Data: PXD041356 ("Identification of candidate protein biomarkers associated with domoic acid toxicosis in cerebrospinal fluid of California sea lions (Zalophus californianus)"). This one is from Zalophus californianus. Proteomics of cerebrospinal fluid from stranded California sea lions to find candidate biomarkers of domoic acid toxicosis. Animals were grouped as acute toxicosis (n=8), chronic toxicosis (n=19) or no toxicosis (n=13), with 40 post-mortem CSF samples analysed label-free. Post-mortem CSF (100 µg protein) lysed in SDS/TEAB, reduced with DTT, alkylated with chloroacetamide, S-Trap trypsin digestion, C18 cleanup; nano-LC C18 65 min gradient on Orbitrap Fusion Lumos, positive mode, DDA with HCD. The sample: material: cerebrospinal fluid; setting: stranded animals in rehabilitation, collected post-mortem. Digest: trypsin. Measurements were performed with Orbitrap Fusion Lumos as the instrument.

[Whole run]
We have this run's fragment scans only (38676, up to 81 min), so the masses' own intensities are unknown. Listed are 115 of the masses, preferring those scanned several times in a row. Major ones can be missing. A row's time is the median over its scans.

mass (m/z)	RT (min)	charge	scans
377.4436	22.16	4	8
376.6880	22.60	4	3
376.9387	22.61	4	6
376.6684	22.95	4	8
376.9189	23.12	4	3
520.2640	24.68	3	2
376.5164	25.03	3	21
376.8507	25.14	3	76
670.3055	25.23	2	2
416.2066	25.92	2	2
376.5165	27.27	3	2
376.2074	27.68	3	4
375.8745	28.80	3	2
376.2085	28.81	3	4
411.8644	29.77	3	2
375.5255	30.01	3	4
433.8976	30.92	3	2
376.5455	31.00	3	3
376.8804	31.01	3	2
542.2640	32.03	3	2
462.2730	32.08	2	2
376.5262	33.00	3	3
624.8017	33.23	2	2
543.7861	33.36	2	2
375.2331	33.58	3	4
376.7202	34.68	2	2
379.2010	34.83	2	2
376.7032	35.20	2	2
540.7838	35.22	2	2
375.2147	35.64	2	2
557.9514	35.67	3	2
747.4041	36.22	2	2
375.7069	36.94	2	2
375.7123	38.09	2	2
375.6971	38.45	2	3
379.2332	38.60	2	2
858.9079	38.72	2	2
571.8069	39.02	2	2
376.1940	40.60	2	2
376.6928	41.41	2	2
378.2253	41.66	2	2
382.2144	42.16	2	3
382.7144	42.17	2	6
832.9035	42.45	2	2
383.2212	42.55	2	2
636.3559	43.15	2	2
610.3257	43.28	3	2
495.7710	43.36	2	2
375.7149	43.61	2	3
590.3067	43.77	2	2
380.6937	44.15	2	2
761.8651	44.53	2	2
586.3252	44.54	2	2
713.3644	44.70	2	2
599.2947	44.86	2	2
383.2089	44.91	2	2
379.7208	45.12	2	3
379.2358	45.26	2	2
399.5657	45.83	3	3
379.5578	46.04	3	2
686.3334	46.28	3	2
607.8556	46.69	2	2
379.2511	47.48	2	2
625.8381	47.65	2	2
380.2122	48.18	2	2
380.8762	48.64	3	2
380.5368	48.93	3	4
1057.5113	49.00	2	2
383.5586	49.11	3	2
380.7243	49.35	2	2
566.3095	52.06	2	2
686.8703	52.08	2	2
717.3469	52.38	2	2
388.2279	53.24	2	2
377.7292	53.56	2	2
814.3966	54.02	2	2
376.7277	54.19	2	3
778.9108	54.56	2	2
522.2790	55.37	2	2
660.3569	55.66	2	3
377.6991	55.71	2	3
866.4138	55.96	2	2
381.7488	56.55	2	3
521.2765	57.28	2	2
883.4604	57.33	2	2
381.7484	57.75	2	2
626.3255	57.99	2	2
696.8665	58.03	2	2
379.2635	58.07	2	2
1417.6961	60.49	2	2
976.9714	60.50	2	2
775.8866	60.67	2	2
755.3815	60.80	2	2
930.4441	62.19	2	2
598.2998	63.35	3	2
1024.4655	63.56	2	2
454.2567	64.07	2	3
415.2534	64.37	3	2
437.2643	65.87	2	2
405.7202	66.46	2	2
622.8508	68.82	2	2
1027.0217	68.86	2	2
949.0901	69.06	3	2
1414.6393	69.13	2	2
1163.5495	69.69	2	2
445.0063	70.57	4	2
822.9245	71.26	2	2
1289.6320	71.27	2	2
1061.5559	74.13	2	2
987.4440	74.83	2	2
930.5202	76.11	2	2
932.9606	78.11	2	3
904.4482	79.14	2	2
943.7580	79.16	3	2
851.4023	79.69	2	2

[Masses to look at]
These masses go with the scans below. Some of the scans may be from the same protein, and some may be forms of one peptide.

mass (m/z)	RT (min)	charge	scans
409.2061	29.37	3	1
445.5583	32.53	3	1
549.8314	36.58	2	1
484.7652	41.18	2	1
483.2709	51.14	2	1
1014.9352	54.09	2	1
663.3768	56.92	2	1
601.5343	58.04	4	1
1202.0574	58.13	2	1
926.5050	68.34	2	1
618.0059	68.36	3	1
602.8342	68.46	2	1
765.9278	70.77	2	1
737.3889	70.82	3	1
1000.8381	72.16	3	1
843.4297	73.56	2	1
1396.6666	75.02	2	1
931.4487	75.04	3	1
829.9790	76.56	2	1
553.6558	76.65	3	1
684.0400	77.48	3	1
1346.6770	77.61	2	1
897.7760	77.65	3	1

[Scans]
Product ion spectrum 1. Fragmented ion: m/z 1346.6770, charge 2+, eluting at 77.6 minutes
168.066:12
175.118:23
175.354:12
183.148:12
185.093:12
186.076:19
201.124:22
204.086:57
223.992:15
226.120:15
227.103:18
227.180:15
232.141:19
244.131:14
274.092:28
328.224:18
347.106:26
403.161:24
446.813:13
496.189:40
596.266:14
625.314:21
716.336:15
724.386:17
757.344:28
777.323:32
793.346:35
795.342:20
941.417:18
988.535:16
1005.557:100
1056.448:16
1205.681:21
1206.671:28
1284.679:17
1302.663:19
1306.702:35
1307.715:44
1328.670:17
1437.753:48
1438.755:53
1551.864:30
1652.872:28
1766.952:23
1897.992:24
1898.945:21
ID: DAC[Carbamidomethyl]FTSLMNTLMTSLPALVQQHGR at M+1 (prob. 80%); or DAC[Carbamidomethyl]FTSLMN[Deamidated]TLMTSLPALVQQHGR (prob. 10%)
Annotated peaks (best match):
m/z 175.118: y1
m/z 232.141: y2
m/z 347.106: b3
m/z 496.189: internal C[Carbamidomethyl]FTS
m/z 625.314: y5
m/z 724.386: y6
m/z 777.323: b7-H2O
m/z 795.342: b7
m/z 988.535: y9-NH3
m/z 1005.557: y9
m/z 1205.681: y11
m/z 1306.702: y12
m/z 1307.715: y12 M+1
m/z 1437.753: y13
m/z 1438.755: y13 M+1

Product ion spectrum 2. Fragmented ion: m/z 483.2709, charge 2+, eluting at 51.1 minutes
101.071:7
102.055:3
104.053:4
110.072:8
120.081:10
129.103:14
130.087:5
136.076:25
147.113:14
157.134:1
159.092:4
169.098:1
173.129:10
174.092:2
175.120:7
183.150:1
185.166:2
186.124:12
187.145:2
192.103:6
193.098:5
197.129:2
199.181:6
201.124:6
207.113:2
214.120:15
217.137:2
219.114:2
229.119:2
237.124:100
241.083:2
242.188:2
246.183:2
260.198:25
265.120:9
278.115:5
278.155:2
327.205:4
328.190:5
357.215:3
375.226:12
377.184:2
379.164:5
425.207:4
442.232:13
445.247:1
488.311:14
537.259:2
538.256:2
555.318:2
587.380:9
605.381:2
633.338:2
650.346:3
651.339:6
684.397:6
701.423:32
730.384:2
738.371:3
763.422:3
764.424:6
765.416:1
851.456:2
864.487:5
ID: TYNVLDLK (prob. 99%)
Annotated peaks:
m/z 129.103: y1-H2O
m/z 130.087: y1-NH3
m/z 136.076: imm. Y
m/z 147.113: y1
m/z 186.124: internal NV-CO
m/z 201.124: internal LD-CO
m/z 214.120: internal NV
m/z 229.119: internal LD
m/z 237.124: a2
m/z 242.188: y2-H2O
m/z 260.198: y2
m/z 265.120: b2
m/z 278.115: internal YN
m/z 327.205: internal NVL
m/z 328.190: internal VLD
m/z 357.215: y3-H2O
m/z 375.226: y3
m/z 377.184: internal YNV
m/z 379.164: b3
m/z 442.232: internal NVLD
m/z 488.311: y4
m/z 587.380: y5
m/z 684.397: y6-NH3
m/z 701.423: y6
m/z 864.487: y7

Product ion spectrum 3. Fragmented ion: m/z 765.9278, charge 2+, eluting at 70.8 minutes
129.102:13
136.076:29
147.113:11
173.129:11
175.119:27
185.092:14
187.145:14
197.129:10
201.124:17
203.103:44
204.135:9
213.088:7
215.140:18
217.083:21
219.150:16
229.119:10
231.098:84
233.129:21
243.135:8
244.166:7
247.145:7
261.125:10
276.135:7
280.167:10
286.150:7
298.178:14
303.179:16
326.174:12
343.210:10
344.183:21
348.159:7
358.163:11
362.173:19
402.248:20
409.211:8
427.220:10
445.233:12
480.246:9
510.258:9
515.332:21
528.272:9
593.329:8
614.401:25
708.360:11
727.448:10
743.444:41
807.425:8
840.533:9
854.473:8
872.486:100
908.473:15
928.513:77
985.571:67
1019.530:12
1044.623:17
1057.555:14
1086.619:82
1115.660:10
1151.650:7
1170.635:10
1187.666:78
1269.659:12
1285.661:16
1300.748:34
ID: TELTTLEEVLVQR (prob. 99%)
Annotated peaks:
m/z 175.119: y1
m/z 187.145: internal LT-CO
m/z 197.129: internal LT-H2O
m/z 201.124: internal EV-CO
m/z 203.103: a2
m/z 213.088: b2-H2O
m/z 215.140: internal LT
m/z 229.119: internal EV
m/z 231.098: b2
m/z 243.135: internal EL
m/z 286.150: y2-NH3
m/z 303.179: y2
m/z 326.174: b3-H2O
m/z 344.183: b3
m/z 358.163: internal EEV
m/z 402.248: y3
m/z 427.220: b4-H2O
m/z 445.233: b4
m/z 515.332: y4
m/z 528.272: b5-H2O
m/z 614.401: y5
m/z 743.444: y6
m/z 854.473: y7-H2O
m/z 872.486: y7
m/z 985.571: y8
m/z 1086.619: y9
m/z 1170.635: y10-NH3
m/z 1187.666: y10
m/z 1300.748: y11

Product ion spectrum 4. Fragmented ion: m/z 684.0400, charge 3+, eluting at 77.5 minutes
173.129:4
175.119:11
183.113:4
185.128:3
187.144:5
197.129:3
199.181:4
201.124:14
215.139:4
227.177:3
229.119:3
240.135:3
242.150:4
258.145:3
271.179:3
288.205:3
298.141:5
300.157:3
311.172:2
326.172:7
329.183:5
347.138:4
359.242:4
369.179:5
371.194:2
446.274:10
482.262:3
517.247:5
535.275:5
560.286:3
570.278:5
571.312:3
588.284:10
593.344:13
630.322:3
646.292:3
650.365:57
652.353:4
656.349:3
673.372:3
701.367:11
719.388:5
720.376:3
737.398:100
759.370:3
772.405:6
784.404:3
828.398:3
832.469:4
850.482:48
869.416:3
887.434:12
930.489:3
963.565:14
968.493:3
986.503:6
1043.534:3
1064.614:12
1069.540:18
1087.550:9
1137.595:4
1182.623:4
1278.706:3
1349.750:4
ID: AGLSGMAIADVTLLSGFSALR (prob. 99%)
Annotated peaks:
m/z 173.129: internal LS-CO
m/z 175.119: y1
m/z 183.113: internal LS-H2O
m/z 185.128: internal AI
m/z 187.144: internal TL-CO
m/z 197.129: internal TL-H2O
m/z 199.181: internal LL-CO
m/z 201.124: internal LS
m/z 215.139: internal TL
m/z 227.177: internal LL
m/z 240.135: internal GLS-H2O
m/z 242.150: b3
m/z 258.145: internal GLS
m/z 271.179: y2-NH3
m/z 288.205: y2
m/z 300.157: internal IAD
m/z 311.172: b4-H2O
m/z 329.183: b4
m/z 347.138: internal SGMA
m/z 359.242: y3
m/z 371.194: internal AIAD
m/z 446.274: y4
m/z 517.247: b6
m/z 560.286: a7
m/z 570.278: b7-H2O
m/z 588.284: b7
m/z 593.344: y5
m/z 650.365: y6
m/z 673.372: a8
m/z 701.367: b8
m/z 719.388: y7-H2O
m/z 720.376: y7-NH3
m/z 737.398: y7
m/z 772.405: b9
m/z 832.469: y8-H2O
m/z 850.482: y8
m/z 869.416: b10-H2O
m/z 887.434: b10
m/z 963.565: y9
m/z 968.493: b11-H2O
m/z 986.503: b11
m/z 1064.614: y10
m/z 1069.540: b12-H2O
m/z 1087.550: b12
m/z 1182.623: b13-H2O
m/z 1278.706: y12
m/z 1349.750: y13

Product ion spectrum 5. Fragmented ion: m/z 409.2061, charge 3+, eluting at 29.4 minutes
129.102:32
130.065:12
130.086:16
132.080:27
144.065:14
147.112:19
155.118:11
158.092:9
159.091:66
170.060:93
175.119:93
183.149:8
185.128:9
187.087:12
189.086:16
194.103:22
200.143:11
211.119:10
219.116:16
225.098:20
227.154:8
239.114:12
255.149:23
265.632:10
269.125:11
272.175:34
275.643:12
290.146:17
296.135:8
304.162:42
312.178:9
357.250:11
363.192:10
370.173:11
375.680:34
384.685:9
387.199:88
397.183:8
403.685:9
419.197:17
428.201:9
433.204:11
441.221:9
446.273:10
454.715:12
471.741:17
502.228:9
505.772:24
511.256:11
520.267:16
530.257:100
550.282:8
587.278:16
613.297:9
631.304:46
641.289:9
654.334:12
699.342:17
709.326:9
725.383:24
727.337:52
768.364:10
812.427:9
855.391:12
ID: WIASHTPEER (prob. 99%)
Annotated peaks:
m/z 158.092: y1-NH3
m/z 159.091: imm. W
m/z 175.119: y1
m/z 185.128: internal IA
m/z 211.119: internal HT-CO
m/z 225.098: internal SH
m/z 239.114: internal HT
m/z 265.632: y4++
m/z 272.175: a2
m/z 296.135: internal ASH
m/z 304.162: y2
m/z 375.680: y6-H2O++
m/z 384.685: y6++
m/z 397.183: internal ASHT
m/z 419.197: y7-H2O++
m/z 428.201: y7++
m/z 433.204: y3
m/z 454.715: y8-H2O++
m/z 511.256: y9-H2O++
m/z 520.267: y9++
m/z 530.257: y4
m/z 613.297: y5-H2O
m/z 631.304: y5
m/z 768.364: y6
m/z 855.391: y7

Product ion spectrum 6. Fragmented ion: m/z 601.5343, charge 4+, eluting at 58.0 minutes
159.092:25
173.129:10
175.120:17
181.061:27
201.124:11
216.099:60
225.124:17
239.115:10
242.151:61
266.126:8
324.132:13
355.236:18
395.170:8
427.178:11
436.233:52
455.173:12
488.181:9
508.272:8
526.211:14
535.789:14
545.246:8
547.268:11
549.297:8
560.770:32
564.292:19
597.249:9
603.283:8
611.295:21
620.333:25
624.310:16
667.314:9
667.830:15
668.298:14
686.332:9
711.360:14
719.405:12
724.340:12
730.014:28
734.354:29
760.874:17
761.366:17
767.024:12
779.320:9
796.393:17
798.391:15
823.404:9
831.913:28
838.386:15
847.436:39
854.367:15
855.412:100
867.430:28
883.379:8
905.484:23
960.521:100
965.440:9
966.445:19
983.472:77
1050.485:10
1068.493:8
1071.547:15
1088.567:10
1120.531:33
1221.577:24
ID: SQMADHAAAWLTHQGSFQGGFR (prob. 99%)
Annotated peaks:
m/z 159.092: imm. W
m/z 175.120: y1
m/z 216.099: b2
m/z 239.115: internal TH
m/z 266.126: internal HQ
m/z 324.132: internal ADH
m/z 395.170: internal ADHA
m/z 436.233: y4
m/z 455.173: internal MADH
m/z 547.268: y5-NH3
m/z 560.770: y10++
m/z 564.292: y5
m/z 611.295: y11++
m/z 624.310: y17+++
m/z 667.830: y12++
m/z 686.332: y19+++
m/z 711.360: y6
m/z 730.014: y20+++
m/z 760.874: y13++
m/z 796.393: y14++
m/z 798.391: y7
m/z 823.404: y15-NH3++
m/z 831.913: y15++
m/z 838.386: y8-NH3
m/z 855.412: y8
m/z 867.430: y16++
m/z 883.379: b9
m/z 966.445: y9-NH3
m/z 983.472: y9
m/z 1120.531: y10
m/z 1221.577: y11
Probably mixed in: IQLINNMLDK, charge 2, m/z 601.34; its peaks: b2 242.151, b3 355.236, y6 734.354, y7 847.436, y8 960.521

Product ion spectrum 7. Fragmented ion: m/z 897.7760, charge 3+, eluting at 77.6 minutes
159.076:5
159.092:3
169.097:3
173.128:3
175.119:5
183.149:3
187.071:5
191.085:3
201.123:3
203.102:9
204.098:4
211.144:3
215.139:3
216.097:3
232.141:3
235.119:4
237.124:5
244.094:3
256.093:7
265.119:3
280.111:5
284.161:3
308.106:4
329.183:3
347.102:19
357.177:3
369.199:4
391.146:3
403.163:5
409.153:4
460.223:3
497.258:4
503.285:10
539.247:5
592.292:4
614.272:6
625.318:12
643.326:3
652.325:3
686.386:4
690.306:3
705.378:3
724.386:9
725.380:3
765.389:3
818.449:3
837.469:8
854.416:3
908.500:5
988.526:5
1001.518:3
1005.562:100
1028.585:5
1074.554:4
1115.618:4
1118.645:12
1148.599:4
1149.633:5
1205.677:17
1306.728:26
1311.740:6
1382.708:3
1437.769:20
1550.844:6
ID: DAC[Carbamidomethyl]FTSLMNTLMTSLPALVQQHGR (prob. 99%)
Annotated peaks:
m/z 159.076: a2
m/z 169.097: internal PA
m/z 173.128: internal SL-CO
m/z 175.119: y1
m/z 183.149: internal LP-CO
m/z 187.071: b2
m/z 201.123: internal SL
m/z 211.144: internal LP
m/z 215.139: internal TL
m/z 216.097: internal NT
m/z 232.141: y2
m/z 280.111: internal C[Carbamidomethyl]F-CO
m/z 308.106: internal C[Carbamidomethyl]F
m/z 329.183: internal NTL
m/z 347.102: b3
m/z 369.199: y3
m/z 391.146: internal C[Carbamidomethyl]FT-H2O
m/z 409.153: internal C[Carbamidomethyl]FT
m/z 460.223: internal LMNT
m/z 497.258: y4
m/z 503.285: y9++
m/z 625.318: y5
m/z 724.386: y6
m/z 837.469: y7
m/z 908.500: y8
m/z 988.526: y9-NH3
m/z 1005.562: y9
m/z 1118.645: y10
m/z 1205.677: y11
m/z 1306.728: y12
m/z 1437.769: y13
m/z 1550.844: y14

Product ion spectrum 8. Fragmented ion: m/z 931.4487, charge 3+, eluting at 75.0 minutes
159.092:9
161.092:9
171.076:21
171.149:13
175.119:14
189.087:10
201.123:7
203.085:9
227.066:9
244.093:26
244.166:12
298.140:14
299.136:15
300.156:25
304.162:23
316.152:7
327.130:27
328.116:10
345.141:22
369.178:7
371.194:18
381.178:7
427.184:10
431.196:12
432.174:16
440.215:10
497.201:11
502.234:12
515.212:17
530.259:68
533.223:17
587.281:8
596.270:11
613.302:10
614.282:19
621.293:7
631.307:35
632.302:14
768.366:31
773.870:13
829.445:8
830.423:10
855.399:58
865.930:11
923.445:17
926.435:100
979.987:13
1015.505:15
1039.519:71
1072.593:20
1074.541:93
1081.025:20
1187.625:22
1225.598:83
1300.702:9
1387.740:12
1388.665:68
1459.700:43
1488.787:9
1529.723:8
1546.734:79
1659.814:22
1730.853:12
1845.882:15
Relative to scan 5, this peptide measures about 1566.73 Da heavier. Shared peaks include that scan's y1, y2, y4, y5, y6 and y7.
ID: STQDTVMALDALSAYWIASHTPEER (prob. 99%)
Annotated peaks:
m/z 159.092: imm. W
m/z 161.092: a2
m/z 171.076: b2-H2O
m/z 175.119: y1
m/z 189.087: b2
m/z 201.123: internal TV
m/z 203.085: internal MA
m/z 244.093: internal QD
m/z 298.140: internal DTV-H2O
m/z 299.136: b3-H2O
m/z 300.156: internal ALD
m/z 304.162: y2
m/z 316.152: internal DTV
m/z 327.130: internal TQD-H2O
m/z 345.141: internal TQD
m/z 371.194: internal ALDA
m/z 431.196: internal MALD
m/z 432.174: b4
m/z 515.212: b5-H2O
m/z 530.259: y4
m/z 533.223: b5
m/z 613.302: y10++
m/z 614.282: b6-H2O
m/z 631.307: y5
m/z 768.366: y6
m/z 773.870: y13++
m/z 855.399: y7
m/z 865.930: y15++
m/z 923.445: y16++
m/z 926.435: y8
m/z 979.987: y17++
m/z 1015.505: y18++
m/z 1039.519: y9
m/z 1081.025: y19++
m/z 1225.598: y10
m/z 1388.665: y11
m/z 1459.700: y12
m/z 1546.734: y13
m/z 1659.814: y14
m/z 1730.853: y15
m/z 1845.882: y16

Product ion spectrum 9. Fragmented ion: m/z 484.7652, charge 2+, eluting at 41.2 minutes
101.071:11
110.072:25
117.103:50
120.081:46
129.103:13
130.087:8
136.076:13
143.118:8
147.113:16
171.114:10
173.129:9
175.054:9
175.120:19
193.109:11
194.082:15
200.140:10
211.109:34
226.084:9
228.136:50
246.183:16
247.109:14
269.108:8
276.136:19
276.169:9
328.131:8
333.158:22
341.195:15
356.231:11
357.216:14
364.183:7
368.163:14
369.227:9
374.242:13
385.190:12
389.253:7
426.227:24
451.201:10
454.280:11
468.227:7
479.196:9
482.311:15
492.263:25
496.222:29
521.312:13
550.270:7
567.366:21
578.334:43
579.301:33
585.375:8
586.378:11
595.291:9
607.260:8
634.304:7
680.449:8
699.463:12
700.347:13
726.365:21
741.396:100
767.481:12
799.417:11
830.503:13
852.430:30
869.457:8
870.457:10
ID: VQYGFQVK (prob. 99%)
Annotated peaks:
m/z 101.071: imm. Q
m/z 120.081: imm. F
m/z 129.103: y1-H2O
m/z 130.087: y1-NH3
m/z 136.076: imm. Y
m/z 147.113: y1
m/z 200.140: a2
m/z 211.109: b2-NH3
m/z 228.136: b2
m/z 246.183: y2
m/z 333.158: internal GFQ
m/z 356.231: y3-H2O
m/z 357.216: y3-NH3
m/z 368.163: internal YGF
m/z 374.242: y3
m/z 496.222: internal QYGF
m/z 521.312: y4
m/z 578.334: y5
m/z 595.291: b5
m/z 741.396: y6
m/z 852.430: y7-NH3
m/z 869.457: y7

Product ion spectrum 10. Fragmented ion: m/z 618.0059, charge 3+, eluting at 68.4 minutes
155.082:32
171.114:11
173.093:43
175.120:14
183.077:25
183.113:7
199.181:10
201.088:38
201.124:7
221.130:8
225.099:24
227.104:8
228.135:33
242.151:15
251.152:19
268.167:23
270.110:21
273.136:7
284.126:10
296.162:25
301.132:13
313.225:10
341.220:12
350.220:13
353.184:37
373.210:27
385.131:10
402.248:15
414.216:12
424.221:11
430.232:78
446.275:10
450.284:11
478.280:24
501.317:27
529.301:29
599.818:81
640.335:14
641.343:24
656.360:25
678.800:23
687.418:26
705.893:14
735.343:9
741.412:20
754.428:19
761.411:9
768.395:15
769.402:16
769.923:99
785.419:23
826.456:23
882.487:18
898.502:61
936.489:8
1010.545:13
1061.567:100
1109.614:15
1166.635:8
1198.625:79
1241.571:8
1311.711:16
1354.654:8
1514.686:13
ID: EAIGAVIHYLQQVGPEK (prob. 99%)
Annotated peaks:
m/z 155.082: internal GP
m/z 171.114: internal IG
m/z 173.093: a2
m/z 183.077: b2-H2O
m/z 201.088: b2
m/z 227.104: internal PE
m/z 228.135: internal QV
m/z 242.151: internal LQ
m/z 251.152: internal IH
m/z 273.136: internal HY-CO
m/z 284.126: internal GPE
m/z 296.162: b3-H2O
m/z 301.132: internal HY
m/z 341.220: internal IGAV
m/z 350.220: internal VIH
m/z 353.184: b4-H2O
m/z 373.210: y3
m/z 414.216: internal IHY
m/z 424.221: b5-H2O
m/z 430.232: y4
m/z 529.301: y5
m/z 599.818: y10++
m/z 640.335: y6-NH3
m/z 656.360: y11++
m/z 705.893: y12++
m/z 741.412: y13++
m/z 761.411: y14-NH3++
m/z 768.395: y7-NH3
m/z 769.923: y14++
m/z 785.419: y7
m/z 898.502: y8
m/z 936.489: b9-H2O
m/z 1061.567: y9
m/z 1198.625: y10
m/z 1311.711: y11

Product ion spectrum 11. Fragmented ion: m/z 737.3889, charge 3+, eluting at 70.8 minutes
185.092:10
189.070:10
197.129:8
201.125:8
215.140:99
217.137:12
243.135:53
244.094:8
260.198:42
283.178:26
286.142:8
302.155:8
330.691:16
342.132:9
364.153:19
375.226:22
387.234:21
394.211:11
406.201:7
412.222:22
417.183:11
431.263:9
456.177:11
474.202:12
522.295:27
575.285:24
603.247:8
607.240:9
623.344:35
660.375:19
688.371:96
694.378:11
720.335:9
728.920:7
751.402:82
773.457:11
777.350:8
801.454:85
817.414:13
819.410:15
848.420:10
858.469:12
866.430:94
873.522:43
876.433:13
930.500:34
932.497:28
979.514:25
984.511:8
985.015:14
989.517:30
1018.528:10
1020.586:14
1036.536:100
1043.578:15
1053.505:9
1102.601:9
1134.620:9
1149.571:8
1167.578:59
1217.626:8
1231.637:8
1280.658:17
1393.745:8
ID: LEPGKEYLIMGLDGATFDLK (prob. 99%)
Annotated peaks:
m/z 189.070: internal MG
m/z 215.140: a2
m/z 243.135: b2
m/z 244.094: internal DGA
m/z 260.198: y2
m/z 283.178: internal PGK
m/z 286.142: internal GLD
m/z 302.155: internal IMG
m/z 364.153: internal TFD
m/z 375.226: y3
m/z 406.201: internal EYL
m/z 412.222: internal EPGK
m/z 417.183: internal MGLD
m/z 522.295: y4
m/z 575.285: y11-H2O++
m/z 623.344: y5
m/z 688.371: y13-H2O++
m/z 694.378: y6
m/z 751.402: y7
m/z 817.414: b7
m/z 848.420: y8-H2O
m/z 866.430: y8
m/z 930.500: b8
m/z 979.514: y9
m/z 984.511: y18++
m/z 985.015: y18++ M+1
m/z 1018.528: y10-H2O
m/z 1036.536: y10
m/z 1043.578: b9
m/z 1149.571: y11-H2O
m/z 1167.578: y11
m/z 1231.637: b11
m/z 1280.658: y12
m/z 1393.745: y13

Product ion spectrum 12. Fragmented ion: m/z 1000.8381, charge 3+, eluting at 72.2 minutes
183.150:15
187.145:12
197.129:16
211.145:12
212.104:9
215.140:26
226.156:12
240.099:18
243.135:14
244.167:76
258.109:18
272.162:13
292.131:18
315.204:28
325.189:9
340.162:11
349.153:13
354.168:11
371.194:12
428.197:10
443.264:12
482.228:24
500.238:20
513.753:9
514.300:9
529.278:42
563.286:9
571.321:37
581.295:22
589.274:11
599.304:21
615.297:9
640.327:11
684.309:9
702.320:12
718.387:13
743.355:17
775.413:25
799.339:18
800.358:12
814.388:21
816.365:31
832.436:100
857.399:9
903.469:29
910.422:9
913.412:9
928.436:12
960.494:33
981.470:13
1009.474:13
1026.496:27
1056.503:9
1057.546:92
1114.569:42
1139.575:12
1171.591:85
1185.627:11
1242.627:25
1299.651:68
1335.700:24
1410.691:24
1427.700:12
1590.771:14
ID: ELEQVCNPIITGLYQGAGGPGAGGFGAQAPK (prob. 99%)
Annotated peaks:
m/z 183.150: internal PI-CO
m/z 211.145: internal PI
m/z 212.104: internal NP
m/z 215.140: a2
m/z 226.156: y2-H2O
m/z 240.099: internal EQ-H2O
m/z 243.135: b2
m/z 244.167: y2
m/z 258.109: internal EQ
m/z 272.162: internal ITG
m/z 292.131: internal YQ
m/z 315.204: y3
m/z 325.189: internal NPI
m/z 340.162: internal PGAGG
m/z 349.153: internal YQG
m/z 354.168: b3-H2O
m/z 371.194: internal LEQ
m/z 428.197: internal CNPI
m/z 443.264: y4
m/z 482.228: b4-H2O
m/z 500.238: b4
m/z 514.300: y5
m/z 529.278: y12++
m/z 571.321: y6
m/z 581.295: b5-H2O
m/z 599.304: b5
m/z 684.309: b6-H2O
m/z 702.320: b6
m/z 718.387: y7
m/z 775.413: y8
m/z 799.339: b7-NH3
m/z 816.365: b7
m/z 832.436: y9
m/z 903.469: y10
m/z 913.412: b8
m/z 960.494: y11
m/z 1009.474: b9-NH3
m/z 1026.496: b9
m/z 1057.546: y12
m/z 1114.569: y13
m/z 1139.575: b10
m/z 1171.591: y14
m/z 1242.627: y15
m/z 1299.651: y16
m/z 1410.691: y17-NH3
m/z 1427.700: y17
m/z 1590.771: y18

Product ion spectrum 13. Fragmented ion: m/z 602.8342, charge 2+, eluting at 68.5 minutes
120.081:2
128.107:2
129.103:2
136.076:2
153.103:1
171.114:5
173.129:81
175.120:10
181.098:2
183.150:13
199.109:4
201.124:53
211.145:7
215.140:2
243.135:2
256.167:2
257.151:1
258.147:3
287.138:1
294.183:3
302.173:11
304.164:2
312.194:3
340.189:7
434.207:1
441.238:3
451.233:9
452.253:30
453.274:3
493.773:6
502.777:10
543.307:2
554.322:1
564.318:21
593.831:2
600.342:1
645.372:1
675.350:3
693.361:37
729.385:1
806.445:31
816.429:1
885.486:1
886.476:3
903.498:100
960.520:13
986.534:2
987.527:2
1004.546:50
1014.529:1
ID: TVTPLELFER (prob. 99%)
Annotated peaks:
m/z 120.081: imm. F
m/z 171.114: internal TP-CO
m/z 173.129: a2
m/z 175.120: y1
m/z 181.098: internal TP-H2O
m/z 183.150: internal PL-CO
m/z 199.109: internal TP
m/z 201.124: b2
m/z 211.145: internal PL
m/z 215.140: internal LE-CO
m/z 243.135: internal LE
m/z 287.138: y2-NH3
m/z 294.183: internal TPL-H2O
m/z 302.173: b3
m/z 304.164: y2
m/z 312.194: internal TPL
m/z 340.189: internal PLE
m/z 434.207: y3-NH3
m/z 441.238: internal TPLE
m/z 451.233: y3
m/z 452.253: y7++
m/z 453.274: internal PLEL
m/z 493.773: y8-H2O++
m/z 502.777: y8++
m/z 543.307: y9-H2O++
m/z 564.318: y4
m/z 593.831: precursor-H2O++
m/z 600.342: internal PLELF
m/z 675.350: y5-H2O
m/z 693.361: y5
m/z 729.385: internal PLELFE
m/z 806.445: y6
m/z 885.486: y7-H2O
m/z 886.476: y7-NH3
m/z 903.498: y7
m/z 986.534: y8-H2O
m/z 987.527: y8-NH3
m/z 1004.546: y8

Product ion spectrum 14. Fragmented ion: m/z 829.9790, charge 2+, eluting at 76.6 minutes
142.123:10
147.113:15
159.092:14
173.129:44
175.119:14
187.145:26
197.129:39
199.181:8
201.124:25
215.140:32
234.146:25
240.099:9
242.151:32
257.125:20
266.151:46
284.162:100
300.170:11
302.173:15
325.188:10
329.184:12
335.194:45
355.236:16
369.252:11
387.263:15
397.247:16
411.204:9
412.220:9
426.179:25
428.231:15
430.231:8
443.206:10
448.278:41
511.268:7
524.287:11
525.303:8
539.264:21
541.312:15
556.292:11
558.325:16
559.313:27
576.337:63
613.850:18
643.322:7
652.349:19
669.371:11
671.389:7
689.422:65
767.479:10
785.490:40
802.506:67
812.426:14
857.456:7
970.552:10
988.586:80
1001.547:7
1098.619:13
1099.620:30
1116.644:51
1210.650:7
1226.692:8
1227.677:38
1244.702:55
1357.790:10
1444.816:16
ID: LTSIQQWLIQLTSK (prob. 99%)
Annotated peaks:
m/z 147.113: y1
m/z 159.092: imm. W
m/z 173.129: internal SI-CO
m/z 187.145: a2
m/z 197.129: b2-H2O
m/z 201.124: internal SI
m/z 215.140: b2
m/z 234.146: y2
m/z 242.151: internal IQ
m/z 257.125: internal QQ
m/z 284.162: b3-H2O
m/z 300.170: internal WL
m/z 302.173: b3
m/z 329.184: internal SIQ
m/z 335.194: y3
m/z 355.236: internal LIQ
m/z 397.247: b4-H2O
m/z 428.231: internal QWL
m/z 430.231: internal TSIQ
m/z 443.206: internal QQW
m/z 448.278: y4
m/z 525.303: b5-H2O
m/z 541.312: internal QWLI
m/z 556.292: internal IQQW
m/z 558.325: y5-H2O
m/z 559.313: y5-NH3
m/z 576.337: y5
m/z 613.850: y10-H2O++
m/z 689.422: y6
m/z 802.506: y7
m/z 857.456: b7
m/z 988.586: y8
m/z 1099.620: y9-NH3
m/z 1116.644: y9
m/z 1226.692: y10-H2O
m/z 1227.677: y10-NH3
m/z 1244.702: y10
m/z 1357.790: y11
m/z 1444.816: y12

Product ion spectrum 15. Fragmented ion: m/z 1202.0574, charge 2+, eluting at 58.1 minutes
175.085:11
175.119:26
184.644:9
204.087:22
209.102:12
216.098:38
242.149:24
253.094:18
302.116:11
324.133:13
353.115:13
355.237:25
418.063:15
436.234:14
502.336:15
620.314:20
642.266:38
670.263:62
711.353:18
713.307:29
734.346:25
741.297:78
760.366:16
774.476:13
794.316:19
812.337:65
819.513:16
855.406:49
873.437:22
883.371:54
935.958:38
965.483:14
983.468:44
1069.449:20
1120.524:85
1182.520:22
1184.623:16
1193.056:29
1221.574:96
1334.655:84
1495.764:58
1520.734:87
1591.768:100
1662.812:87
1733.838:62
Same neutral mass as scan 6, at another charge and at about the same time. Shared peaks include scan 6's b9, y1, y4, y6, y8, y9, y10 and y11.
ID: SQMADHAAAWLTHQGSFQGGFR (prob. 99%)
Annotated peaks:
m/z 175.119: y1
m/z 209.102: internal HA
m/z 216.098: b2
m/z 253.094: internal DH
m/z 436.234: y4
m/z 642.266: a6
m/z 670.263: b6
m/z 711.353: y6
m/z 713.307: a7
m/z 741.297: b7
m/z 794.316: b8-H2O
m/z 812.337: b8
m/z 855.406: y8
m/z 883.371: b9
m/z 935.958: y17++
m/z 983.468: y9
m/z 1069.449: b10
m/z 1120.524: y10
m/z 1193.056: precursor-H2O++
m/z 1221.574: y11
m/z 1334.655: y12
m/z 1520.734: y13
m/z 1591.768: y14
m/z 1662.812: y15
m/z 1733.838: y16

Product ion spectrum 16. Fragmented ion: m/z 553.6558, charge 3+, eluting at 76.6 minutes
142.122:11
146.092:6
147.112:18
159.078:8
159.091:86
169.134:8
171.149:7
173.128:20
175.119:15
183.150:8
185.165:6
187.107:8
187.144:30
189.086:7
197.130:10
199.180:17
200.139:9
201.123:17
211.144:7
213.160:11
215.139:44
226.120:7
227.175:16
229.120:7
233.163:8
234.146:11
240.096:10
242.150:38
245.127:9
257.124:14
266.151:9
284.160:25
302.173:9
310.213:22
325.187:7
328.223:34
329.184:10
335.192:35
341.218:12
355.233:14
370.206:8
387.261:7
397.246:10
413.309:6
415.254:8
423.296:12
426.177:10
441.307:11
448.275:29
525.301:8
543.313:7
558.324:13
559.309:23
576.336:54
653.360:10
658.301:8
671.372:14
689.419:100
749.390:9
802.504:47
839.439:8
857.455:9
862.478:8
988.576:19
The same neutral mass as scan 14, in a different charge state and at about the same time. The peaks in common include that scan's y1, y2, y3, y4, y5, y6, y7 and y8.
ID: LTSIQQWLIQLTSK (prob. 99%)
Annotated peaks:
m/z 147.112: y1
m/z 159.091: imm. W
m/z 173.128: internal SI-CO
m/z 187.144: a2
m/z 189.086: internal TS
m/z 197.130: b2-H2O
m/z 199.180: internal LI-CO
m/z 201.123: internal SI
m/z 215.139: b2
m/z 227.175: internal LI
m/z 234.146: y2
m/z 242.150: internal IQ
m/z 257.124: internal QQ
m/z 284.160: b3-H2O
m/z 302.173: b3
m/z 329.184: internal SIQ
m/z 335.192: y3
m/z 355.233: internal LIQ
m/z 370.206: internal IQQ
m/z 387.261: a4
m/z 397.246: b4-H2O
m/z 415.254: b4
m/z 448.275: y4
m/z 525.301: b5-H2O
m/z 543.313: b5
m/z 558.324: y5-H2O
m/z 559.309: y5-NH3
m/z 576.336: y5
m/z 653.360: b6-H2O
m/z 671.372: b6
m/z 689.419: y6
m/z 802.504: y7
m/z 839.439: b7-H2O
m/z 857.455: b7
m/z 988.576: y8

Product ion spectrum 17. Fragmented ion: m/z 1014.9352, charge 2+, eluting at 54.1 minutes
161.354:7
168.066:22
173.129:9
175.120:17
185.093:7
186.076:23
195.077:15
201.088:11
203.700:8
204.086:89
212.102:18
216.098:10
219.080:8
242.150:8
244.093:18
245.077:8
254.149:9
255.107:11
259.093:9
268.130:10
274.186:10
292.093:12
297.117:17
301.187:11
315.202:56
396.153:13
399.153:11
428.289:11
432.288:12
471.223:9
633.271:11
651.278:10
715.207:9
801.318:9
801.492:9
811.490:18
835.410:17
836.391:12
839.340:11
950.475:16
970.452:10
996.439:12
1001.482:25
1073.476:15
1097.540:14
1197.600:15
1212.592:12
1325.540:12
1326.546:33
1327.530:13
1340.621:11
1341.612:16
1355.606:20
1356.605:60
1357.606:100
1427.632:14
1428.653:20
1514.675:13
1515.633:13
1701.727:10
ID: EANEDEEDYVYEDLPAK (prob. 90%)
Annotated peaks:
m/z 201.088: b2
m/z 297.117: b3-H2O
m/z 315.202: y3
m/z 428.289: y4
m/z 835.410: y7
m/z 1097.540: y9
m/z 1212.592: y10
m/z 1341.612: y11

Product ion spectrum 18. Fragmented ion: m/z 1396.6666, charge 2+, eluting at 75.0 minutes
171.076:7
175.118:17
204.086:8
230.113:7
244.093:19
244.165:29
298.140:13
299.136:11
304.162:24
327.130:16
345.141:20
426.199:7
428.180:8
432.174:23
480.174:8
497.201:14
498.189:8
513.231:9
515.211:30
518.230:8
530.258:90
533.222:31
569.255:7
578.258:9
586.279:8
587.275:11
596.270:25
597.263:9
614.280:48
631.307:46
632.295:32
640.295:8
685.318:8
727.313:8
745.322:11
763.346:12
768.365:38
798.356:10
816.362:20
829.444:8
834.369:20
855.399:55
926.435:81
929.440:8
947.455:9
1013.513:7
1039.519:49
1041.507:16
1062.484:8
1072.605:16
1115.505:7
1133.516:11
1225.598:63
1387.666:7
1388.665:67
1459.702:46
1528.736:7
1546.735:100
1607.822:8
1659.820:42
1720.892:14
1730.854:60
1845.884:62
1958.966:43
The same neutral mass as scan 8, in a different charge state and at about the same time. Shared peaks include that scan's y9, y10, y11, y12, y13, y14, y15 and y16.
ID: STQDTVMALDALSAYWIASHTPEER (prob. 99%)
Annotated peaks:
m/z 171.076: b2-H2O
m/z 175.118: y1
m/z 230.113: internal TQ
m/z 244.093: internal QD
m/z 299.136: b3-H2O
m/z 304.162: y2
m/z 327.130: internal TQD-H2O
m/z 345.141: internal TQD
m/z 432.174: b4
m/z 513.231: y4-NH3
m/z 515.211: b5-H2O
m/z 530.258: y4
m/z 533.222: b5
m/z 614.280: b6-H2O
m/z 631.307: y5
m/z 632.295: b6
m/z 745.322: b7-H2O
m/z 768.365: y6
m/z 816.362: b8-H2O
m/z 834.369: b8
m/z 855.399: y7
m/z 926.435: y8
m/z 929.440: b9-H2O
m/z 947.455: b9
m/z 1039.519: y9
m/z 1062.484: b10
m/z 1115.505: b11-H2O
m/z 1133.516: b11
m/z 1225.598: y10
m/z 1387.666: precursor-H2O++
m/z 1388.665: y11
m/z 1459.702: y12
m/z 1528.736: y13-H2O
m/z 1546.735: y13
m/z 1659.820: y14
m/z 1730.854: y15
m/z 1845.884: y16
m/z 1958.966: y17

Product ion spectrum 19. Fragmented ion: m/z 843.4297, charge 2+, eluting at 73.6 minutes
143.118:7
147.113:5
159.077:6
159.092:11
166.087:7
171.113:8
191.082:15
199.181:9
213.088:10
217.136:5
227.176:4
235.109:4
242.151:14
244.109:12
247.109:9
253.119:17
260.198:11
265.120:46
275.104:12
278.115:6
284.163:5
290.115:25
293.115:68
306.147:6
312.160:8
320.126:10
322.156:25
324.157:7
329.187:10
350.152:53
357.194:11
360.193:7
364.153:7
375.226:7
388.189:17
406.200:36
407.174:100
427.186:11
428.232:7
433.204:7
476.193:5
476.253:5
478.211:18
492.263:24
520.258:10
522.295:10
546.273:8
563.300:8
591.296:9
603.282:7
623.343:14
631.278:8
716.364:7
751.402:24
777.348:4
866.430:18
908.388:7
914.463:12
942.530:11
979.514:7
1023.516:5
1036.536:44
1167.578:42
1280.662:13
Compared with scan 11, this peptide measures about 524.30 Da lighter. Recurring here: scan 11's y4, y5, y7, y8, y9, y10, y11 and y12. Shifted by that mass: scan 11's b7 to 293.115 (b2 here), b8 to 406.200 (b3 here).
ID: EYLIMGLDGATFDLK (prob. 99%)
Annotated peaks:
m/z 147.113: y1
m/z 260.198: y2
m/z 265.120: a2
m/z 275.104: b2-H2O
m/z 293.115: b2
m/z 364.153: internal TFD
m/z 375.226: y3
m/z 388.189: b3-H2O
m/z 406.200: b3
m/z 522.295: y4
m/z 623.343: y5
m/z 751.402: y7
m/z 866.430: y8
m/z 979.514: y9
m/z 1036.536: y10
m/z 1167.578: y11
m/z 1280.662: y12

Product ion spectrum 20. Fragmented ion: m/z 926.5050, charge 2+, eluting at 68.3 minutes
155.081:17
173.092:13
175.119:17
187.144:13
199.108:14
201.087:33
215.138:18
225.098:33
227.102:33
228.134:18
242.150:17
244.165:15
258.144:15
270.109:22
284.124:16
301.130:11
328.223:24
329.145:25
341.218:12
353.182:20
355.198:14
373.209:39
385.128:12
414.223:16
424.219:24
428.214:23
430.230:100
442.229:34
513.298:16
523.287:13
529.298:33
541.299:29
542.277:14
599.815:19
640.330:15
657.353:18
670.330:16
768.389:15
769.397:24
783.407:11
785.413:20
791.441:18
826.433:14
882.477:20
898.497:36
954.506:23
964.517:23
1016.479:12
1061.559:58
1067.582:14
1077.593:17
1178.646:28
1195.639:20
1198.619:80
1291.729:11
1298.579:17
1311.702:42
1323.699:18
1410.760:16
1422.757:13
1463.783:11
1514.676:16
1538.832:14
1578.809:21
The same neutral mass as scan 10, at another charge and at about the same time. Shared peaks include that scan's y4, y5, y7, y8, y9, y10, y10++ and y11.
ID: EAIGAVIHYLQQVGPEK (prob. 99%)
Annotated peaks:
m/z 155.081: internal GP
m/z 173.092: a2
m/z 199.108: internal PE-CO
m/z 201.087: b2
m/z 227.102: internal PE
m/z 228.134: internal QV
m/z 242.150: internal LQ
m/z 258.144: y2-H2O
m/z 284.124: internal GPE
m/z 301.130: internal HY
m/z 341.218: internal IGAV
m/z 353.182: b4-H2O
m/z 355.198: y3-H2O
m/z 373.209: y3
m/z 424.219: b5-H2O
m/z 430.230: y4
m/z 442.229: b5
m/z 513.298: a6
m/z 523.287: b6-H2O
m/z 529.298: y5
m/z 541.299: b6
m/z 599.815: y10++
m/z 640.330: y6-NH3
m/z 657.353: y6
m/z 768.389: y7-NH3
m/z 785.413: y7
m/z 791.441: b8
m/z 898.497: y8
m/z 954.506: b9
m/z 1061.559: y9
m/z 1067.582: b10
m/z 1195.639: b11
m/z 1198.619: y10
m/z 1311.702: y11
m/z 1323.699: b12
m/z 1410.760: y12
m/z 1422.757: b13
m/z 1463.783: y13-H2O
m/z 1538.832: y14

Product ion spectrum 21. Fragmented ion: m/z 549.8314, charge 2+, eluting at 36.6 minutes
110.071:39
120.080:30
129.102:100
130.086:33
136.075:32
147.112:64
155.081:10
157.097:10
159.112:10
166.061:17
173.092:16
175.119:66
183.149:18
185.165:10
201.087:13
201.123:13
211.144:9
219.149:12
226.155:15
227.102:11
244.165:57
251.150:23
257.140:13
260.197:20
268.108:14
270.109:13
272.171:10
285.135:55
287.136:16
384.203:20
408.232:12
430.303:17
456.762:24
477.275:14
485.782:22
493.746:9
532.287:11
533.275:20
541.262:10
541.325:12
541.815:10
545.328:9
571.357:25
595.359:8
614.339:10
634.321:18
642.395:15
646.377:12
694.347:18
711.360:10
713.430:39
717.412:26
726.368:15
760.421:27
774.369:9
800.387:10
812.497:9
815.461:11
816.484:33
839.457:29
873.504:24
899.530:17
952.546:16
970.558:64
ID: KPLNTDGLLK (prob. 99%)
Annotated peaks:
m/z 129.102: y1-H2O
m/z 130.086: y1-NH3
m/z 147.112: y1
m/z 226.155: b2
m/z 260.197: y2
m/z 430.303: y4
m/z 485.782: y9++
m/z 541.262: internal PLNTD
m/z 545.328: y5
m/z 646.377: y6
m/z 760.421: y7
m/z 839.457: b8
m/z 873.504: y8
m/z 952.546: b9
m/z 970.558: y9

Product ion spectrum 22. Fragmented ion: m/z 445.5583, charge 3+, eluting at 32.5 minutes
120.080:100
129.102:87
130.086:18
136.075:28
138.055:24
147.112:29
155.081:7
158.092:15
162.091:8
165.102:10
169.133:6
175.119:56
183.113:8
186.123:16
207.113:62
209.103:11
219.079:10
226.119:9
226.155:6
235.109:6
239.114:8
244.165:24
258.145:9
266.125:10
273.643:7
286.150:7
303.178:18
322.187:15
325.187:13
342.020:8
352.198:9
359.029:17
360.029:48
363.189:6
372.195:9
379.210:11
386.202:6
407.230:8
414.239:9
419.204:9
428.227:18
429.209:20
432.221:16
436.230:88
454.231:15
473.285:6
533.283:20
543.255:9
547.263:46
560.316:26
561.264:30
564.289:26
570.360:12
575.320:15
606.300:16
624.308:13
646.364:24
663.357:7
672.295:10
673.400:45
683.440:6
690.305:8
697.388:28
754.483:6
Compared with scan 6, the neutral mass is about 1068.46 Da lighter. Recurring here: scan 6's y1, y4 and y5.
ID: LTHQGSFQGGFR (prob. 99%)
Annotated peaks:
m/z 120.080: imm. F
m/z 158.092: y1-NH3
m/z 175.119: y1
m/z 322.187: y2
m/z 352.198: b3
m/z 379.210: y3
m/z 419.204: y4-NH3
m/z 436.230: y4
m/z 547.263: y5-NH3
m/z 564.289: y5
m/z 606.300: b6-H2O
m/z 624.308: b6

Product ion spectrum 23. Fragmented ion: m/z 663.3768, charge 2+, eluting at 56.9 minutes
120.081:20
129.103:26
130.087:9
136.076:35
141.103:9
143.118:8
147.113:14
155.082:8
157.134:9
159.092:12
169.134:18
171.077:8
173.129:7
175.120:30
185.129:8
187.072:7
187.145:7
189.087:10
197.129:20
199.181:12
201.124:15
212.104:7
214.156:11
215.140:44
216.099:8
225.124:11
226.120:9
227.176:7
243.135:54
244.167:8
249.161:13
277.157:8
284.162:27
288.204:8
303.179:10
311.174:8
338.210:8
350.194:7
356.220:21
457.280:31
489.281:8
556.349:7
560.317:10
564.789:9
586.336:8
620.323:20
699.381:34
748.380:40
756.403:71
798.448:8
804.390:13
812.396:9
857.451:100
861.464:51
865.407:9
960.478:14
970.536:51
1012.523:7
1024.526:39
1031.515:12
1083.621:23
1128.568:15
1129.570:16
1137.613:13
ID: ELLLTGPGLEQR (prob. 99%)
Annotated peaks:
m/z 175.120: y1
m/z 212.104: internal GPG
m/z 215.140: a2
m/z 225.124: b2-H2O
m/z 243.135: b2
m/z 303.179: y2
m/z 338.210: b3-H2O
m/z 350.194: y6++
m/z 356.220: b3
m/z 699.381: y6
m/z 756.403: y7
m/z 857.451: y8
m/z 970.536: y9
m/z 1083.621: y10

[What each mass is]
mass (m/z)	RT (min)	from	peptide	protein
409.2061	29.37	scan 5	WIASHTPEER	Complement C4-B-like (A0A6J2DQU4)
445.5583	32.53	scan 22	LTHQGSFQGGFR	Complement C4-B-like (A0A6J2DQU4)
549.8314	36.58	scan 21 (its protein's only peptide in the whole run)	KPLNTDGLLK	F13A1 (rests on one peptide)
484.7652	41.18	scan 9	VQYGFQVK	Complement C4-B-like (A0A6J2DQU4)
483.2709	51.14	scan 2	TYNVLDLK	Complement C4-B-like (A0A6J2DQU4)
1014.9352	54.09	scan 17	EANEDEEDYVYEDLPAK	Complement C4-B-like (A0A6J2DQU4)
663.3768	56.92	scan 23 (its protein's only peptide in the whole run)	ELLLTGPGLEQR	LRRC47 (rests on one peptide)
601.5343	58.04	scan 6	SQMADHAAAWLTHQGSFQGGFR	Complement C4-B-like (A0A6J2DQU4)
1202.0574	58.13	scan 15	SQMADHAAAWLTHQGSFQGGFR	Complement C4-B-like (A0A6J2DQU4)
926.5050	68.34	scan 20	EAIGAVIHYLQQVGPEK	NCDN
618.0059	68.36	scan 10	EAIGAVIHYLQQVGPEK	NCDN
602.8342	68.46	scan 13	TVTPLELFER	Complement C4-B-like (A0A6J2DQU4)
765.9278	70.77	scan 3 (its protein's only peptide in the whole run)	TELTTLEEVLVQR	TTYH1 (rests on one peptide)
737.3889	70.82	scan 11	LEPGKEYLIMGLDGATFDLK	Complement C4-B-like (A0A6J2DQU4)
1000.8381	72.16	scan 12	ELEQVCNPIITGLYQGAGGPGAGGFGAQAPK	HSPA1B
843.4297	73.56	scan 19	EYLIMGLDGATFDLK	Complement C4-B-like (A0A6J2DQU4)
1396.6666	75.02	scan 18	STQDTVMALDALSAYWIASHTPEER	Complement C4-B-like (A0A6J2DQU4)
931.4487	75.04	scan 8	STQDTVMALDALSAYWIASHTPEER	Complement C4-B-like (A0A6J2DQU4)
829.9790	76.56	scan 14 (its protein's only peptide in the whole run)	LTSIQQWLIQLTSK	ATPase 6 (rests on one peptide)
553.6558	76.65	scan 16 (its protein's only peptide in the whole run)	LTSIQQWLIQLTSK	ATPase 6 (rests on one peptide)
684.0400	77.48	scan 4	AGLSGMAIADVTLLSGFSALR	Complement C4-B-like (A0A6J2DQU4)
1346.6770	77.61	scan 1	DAC[Carbamidomethyl]FTSLMNTLMTSLPALVQQHGR at M+1 (uncertain)	NCDN
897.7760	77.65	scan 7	DAC[Carbamidomethyl]FTSLMNTLMTSLPALVQQHGR	NCDN

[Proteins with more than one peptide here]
- Scans 1, 7, 10 and 20: 2 peptides of Neurochondrin (NCDN, A0A6J2DDE2). These scans cover residues 370-386 and 539-562 of its 729 residues.
- Scans 2, 4, 5, 6, 8, 9, 11, 13, 15, 17, 18, 19 and 22: 11 peptides of Complement C4-B-like (LOC113927201, A0A6J2DQU4). These scans cover residues 1277-1323, 1381-1388, 1410-1426, 1435-1444, 1476-1496, 1621-1628 and 1675-1694 of its 1742 residues.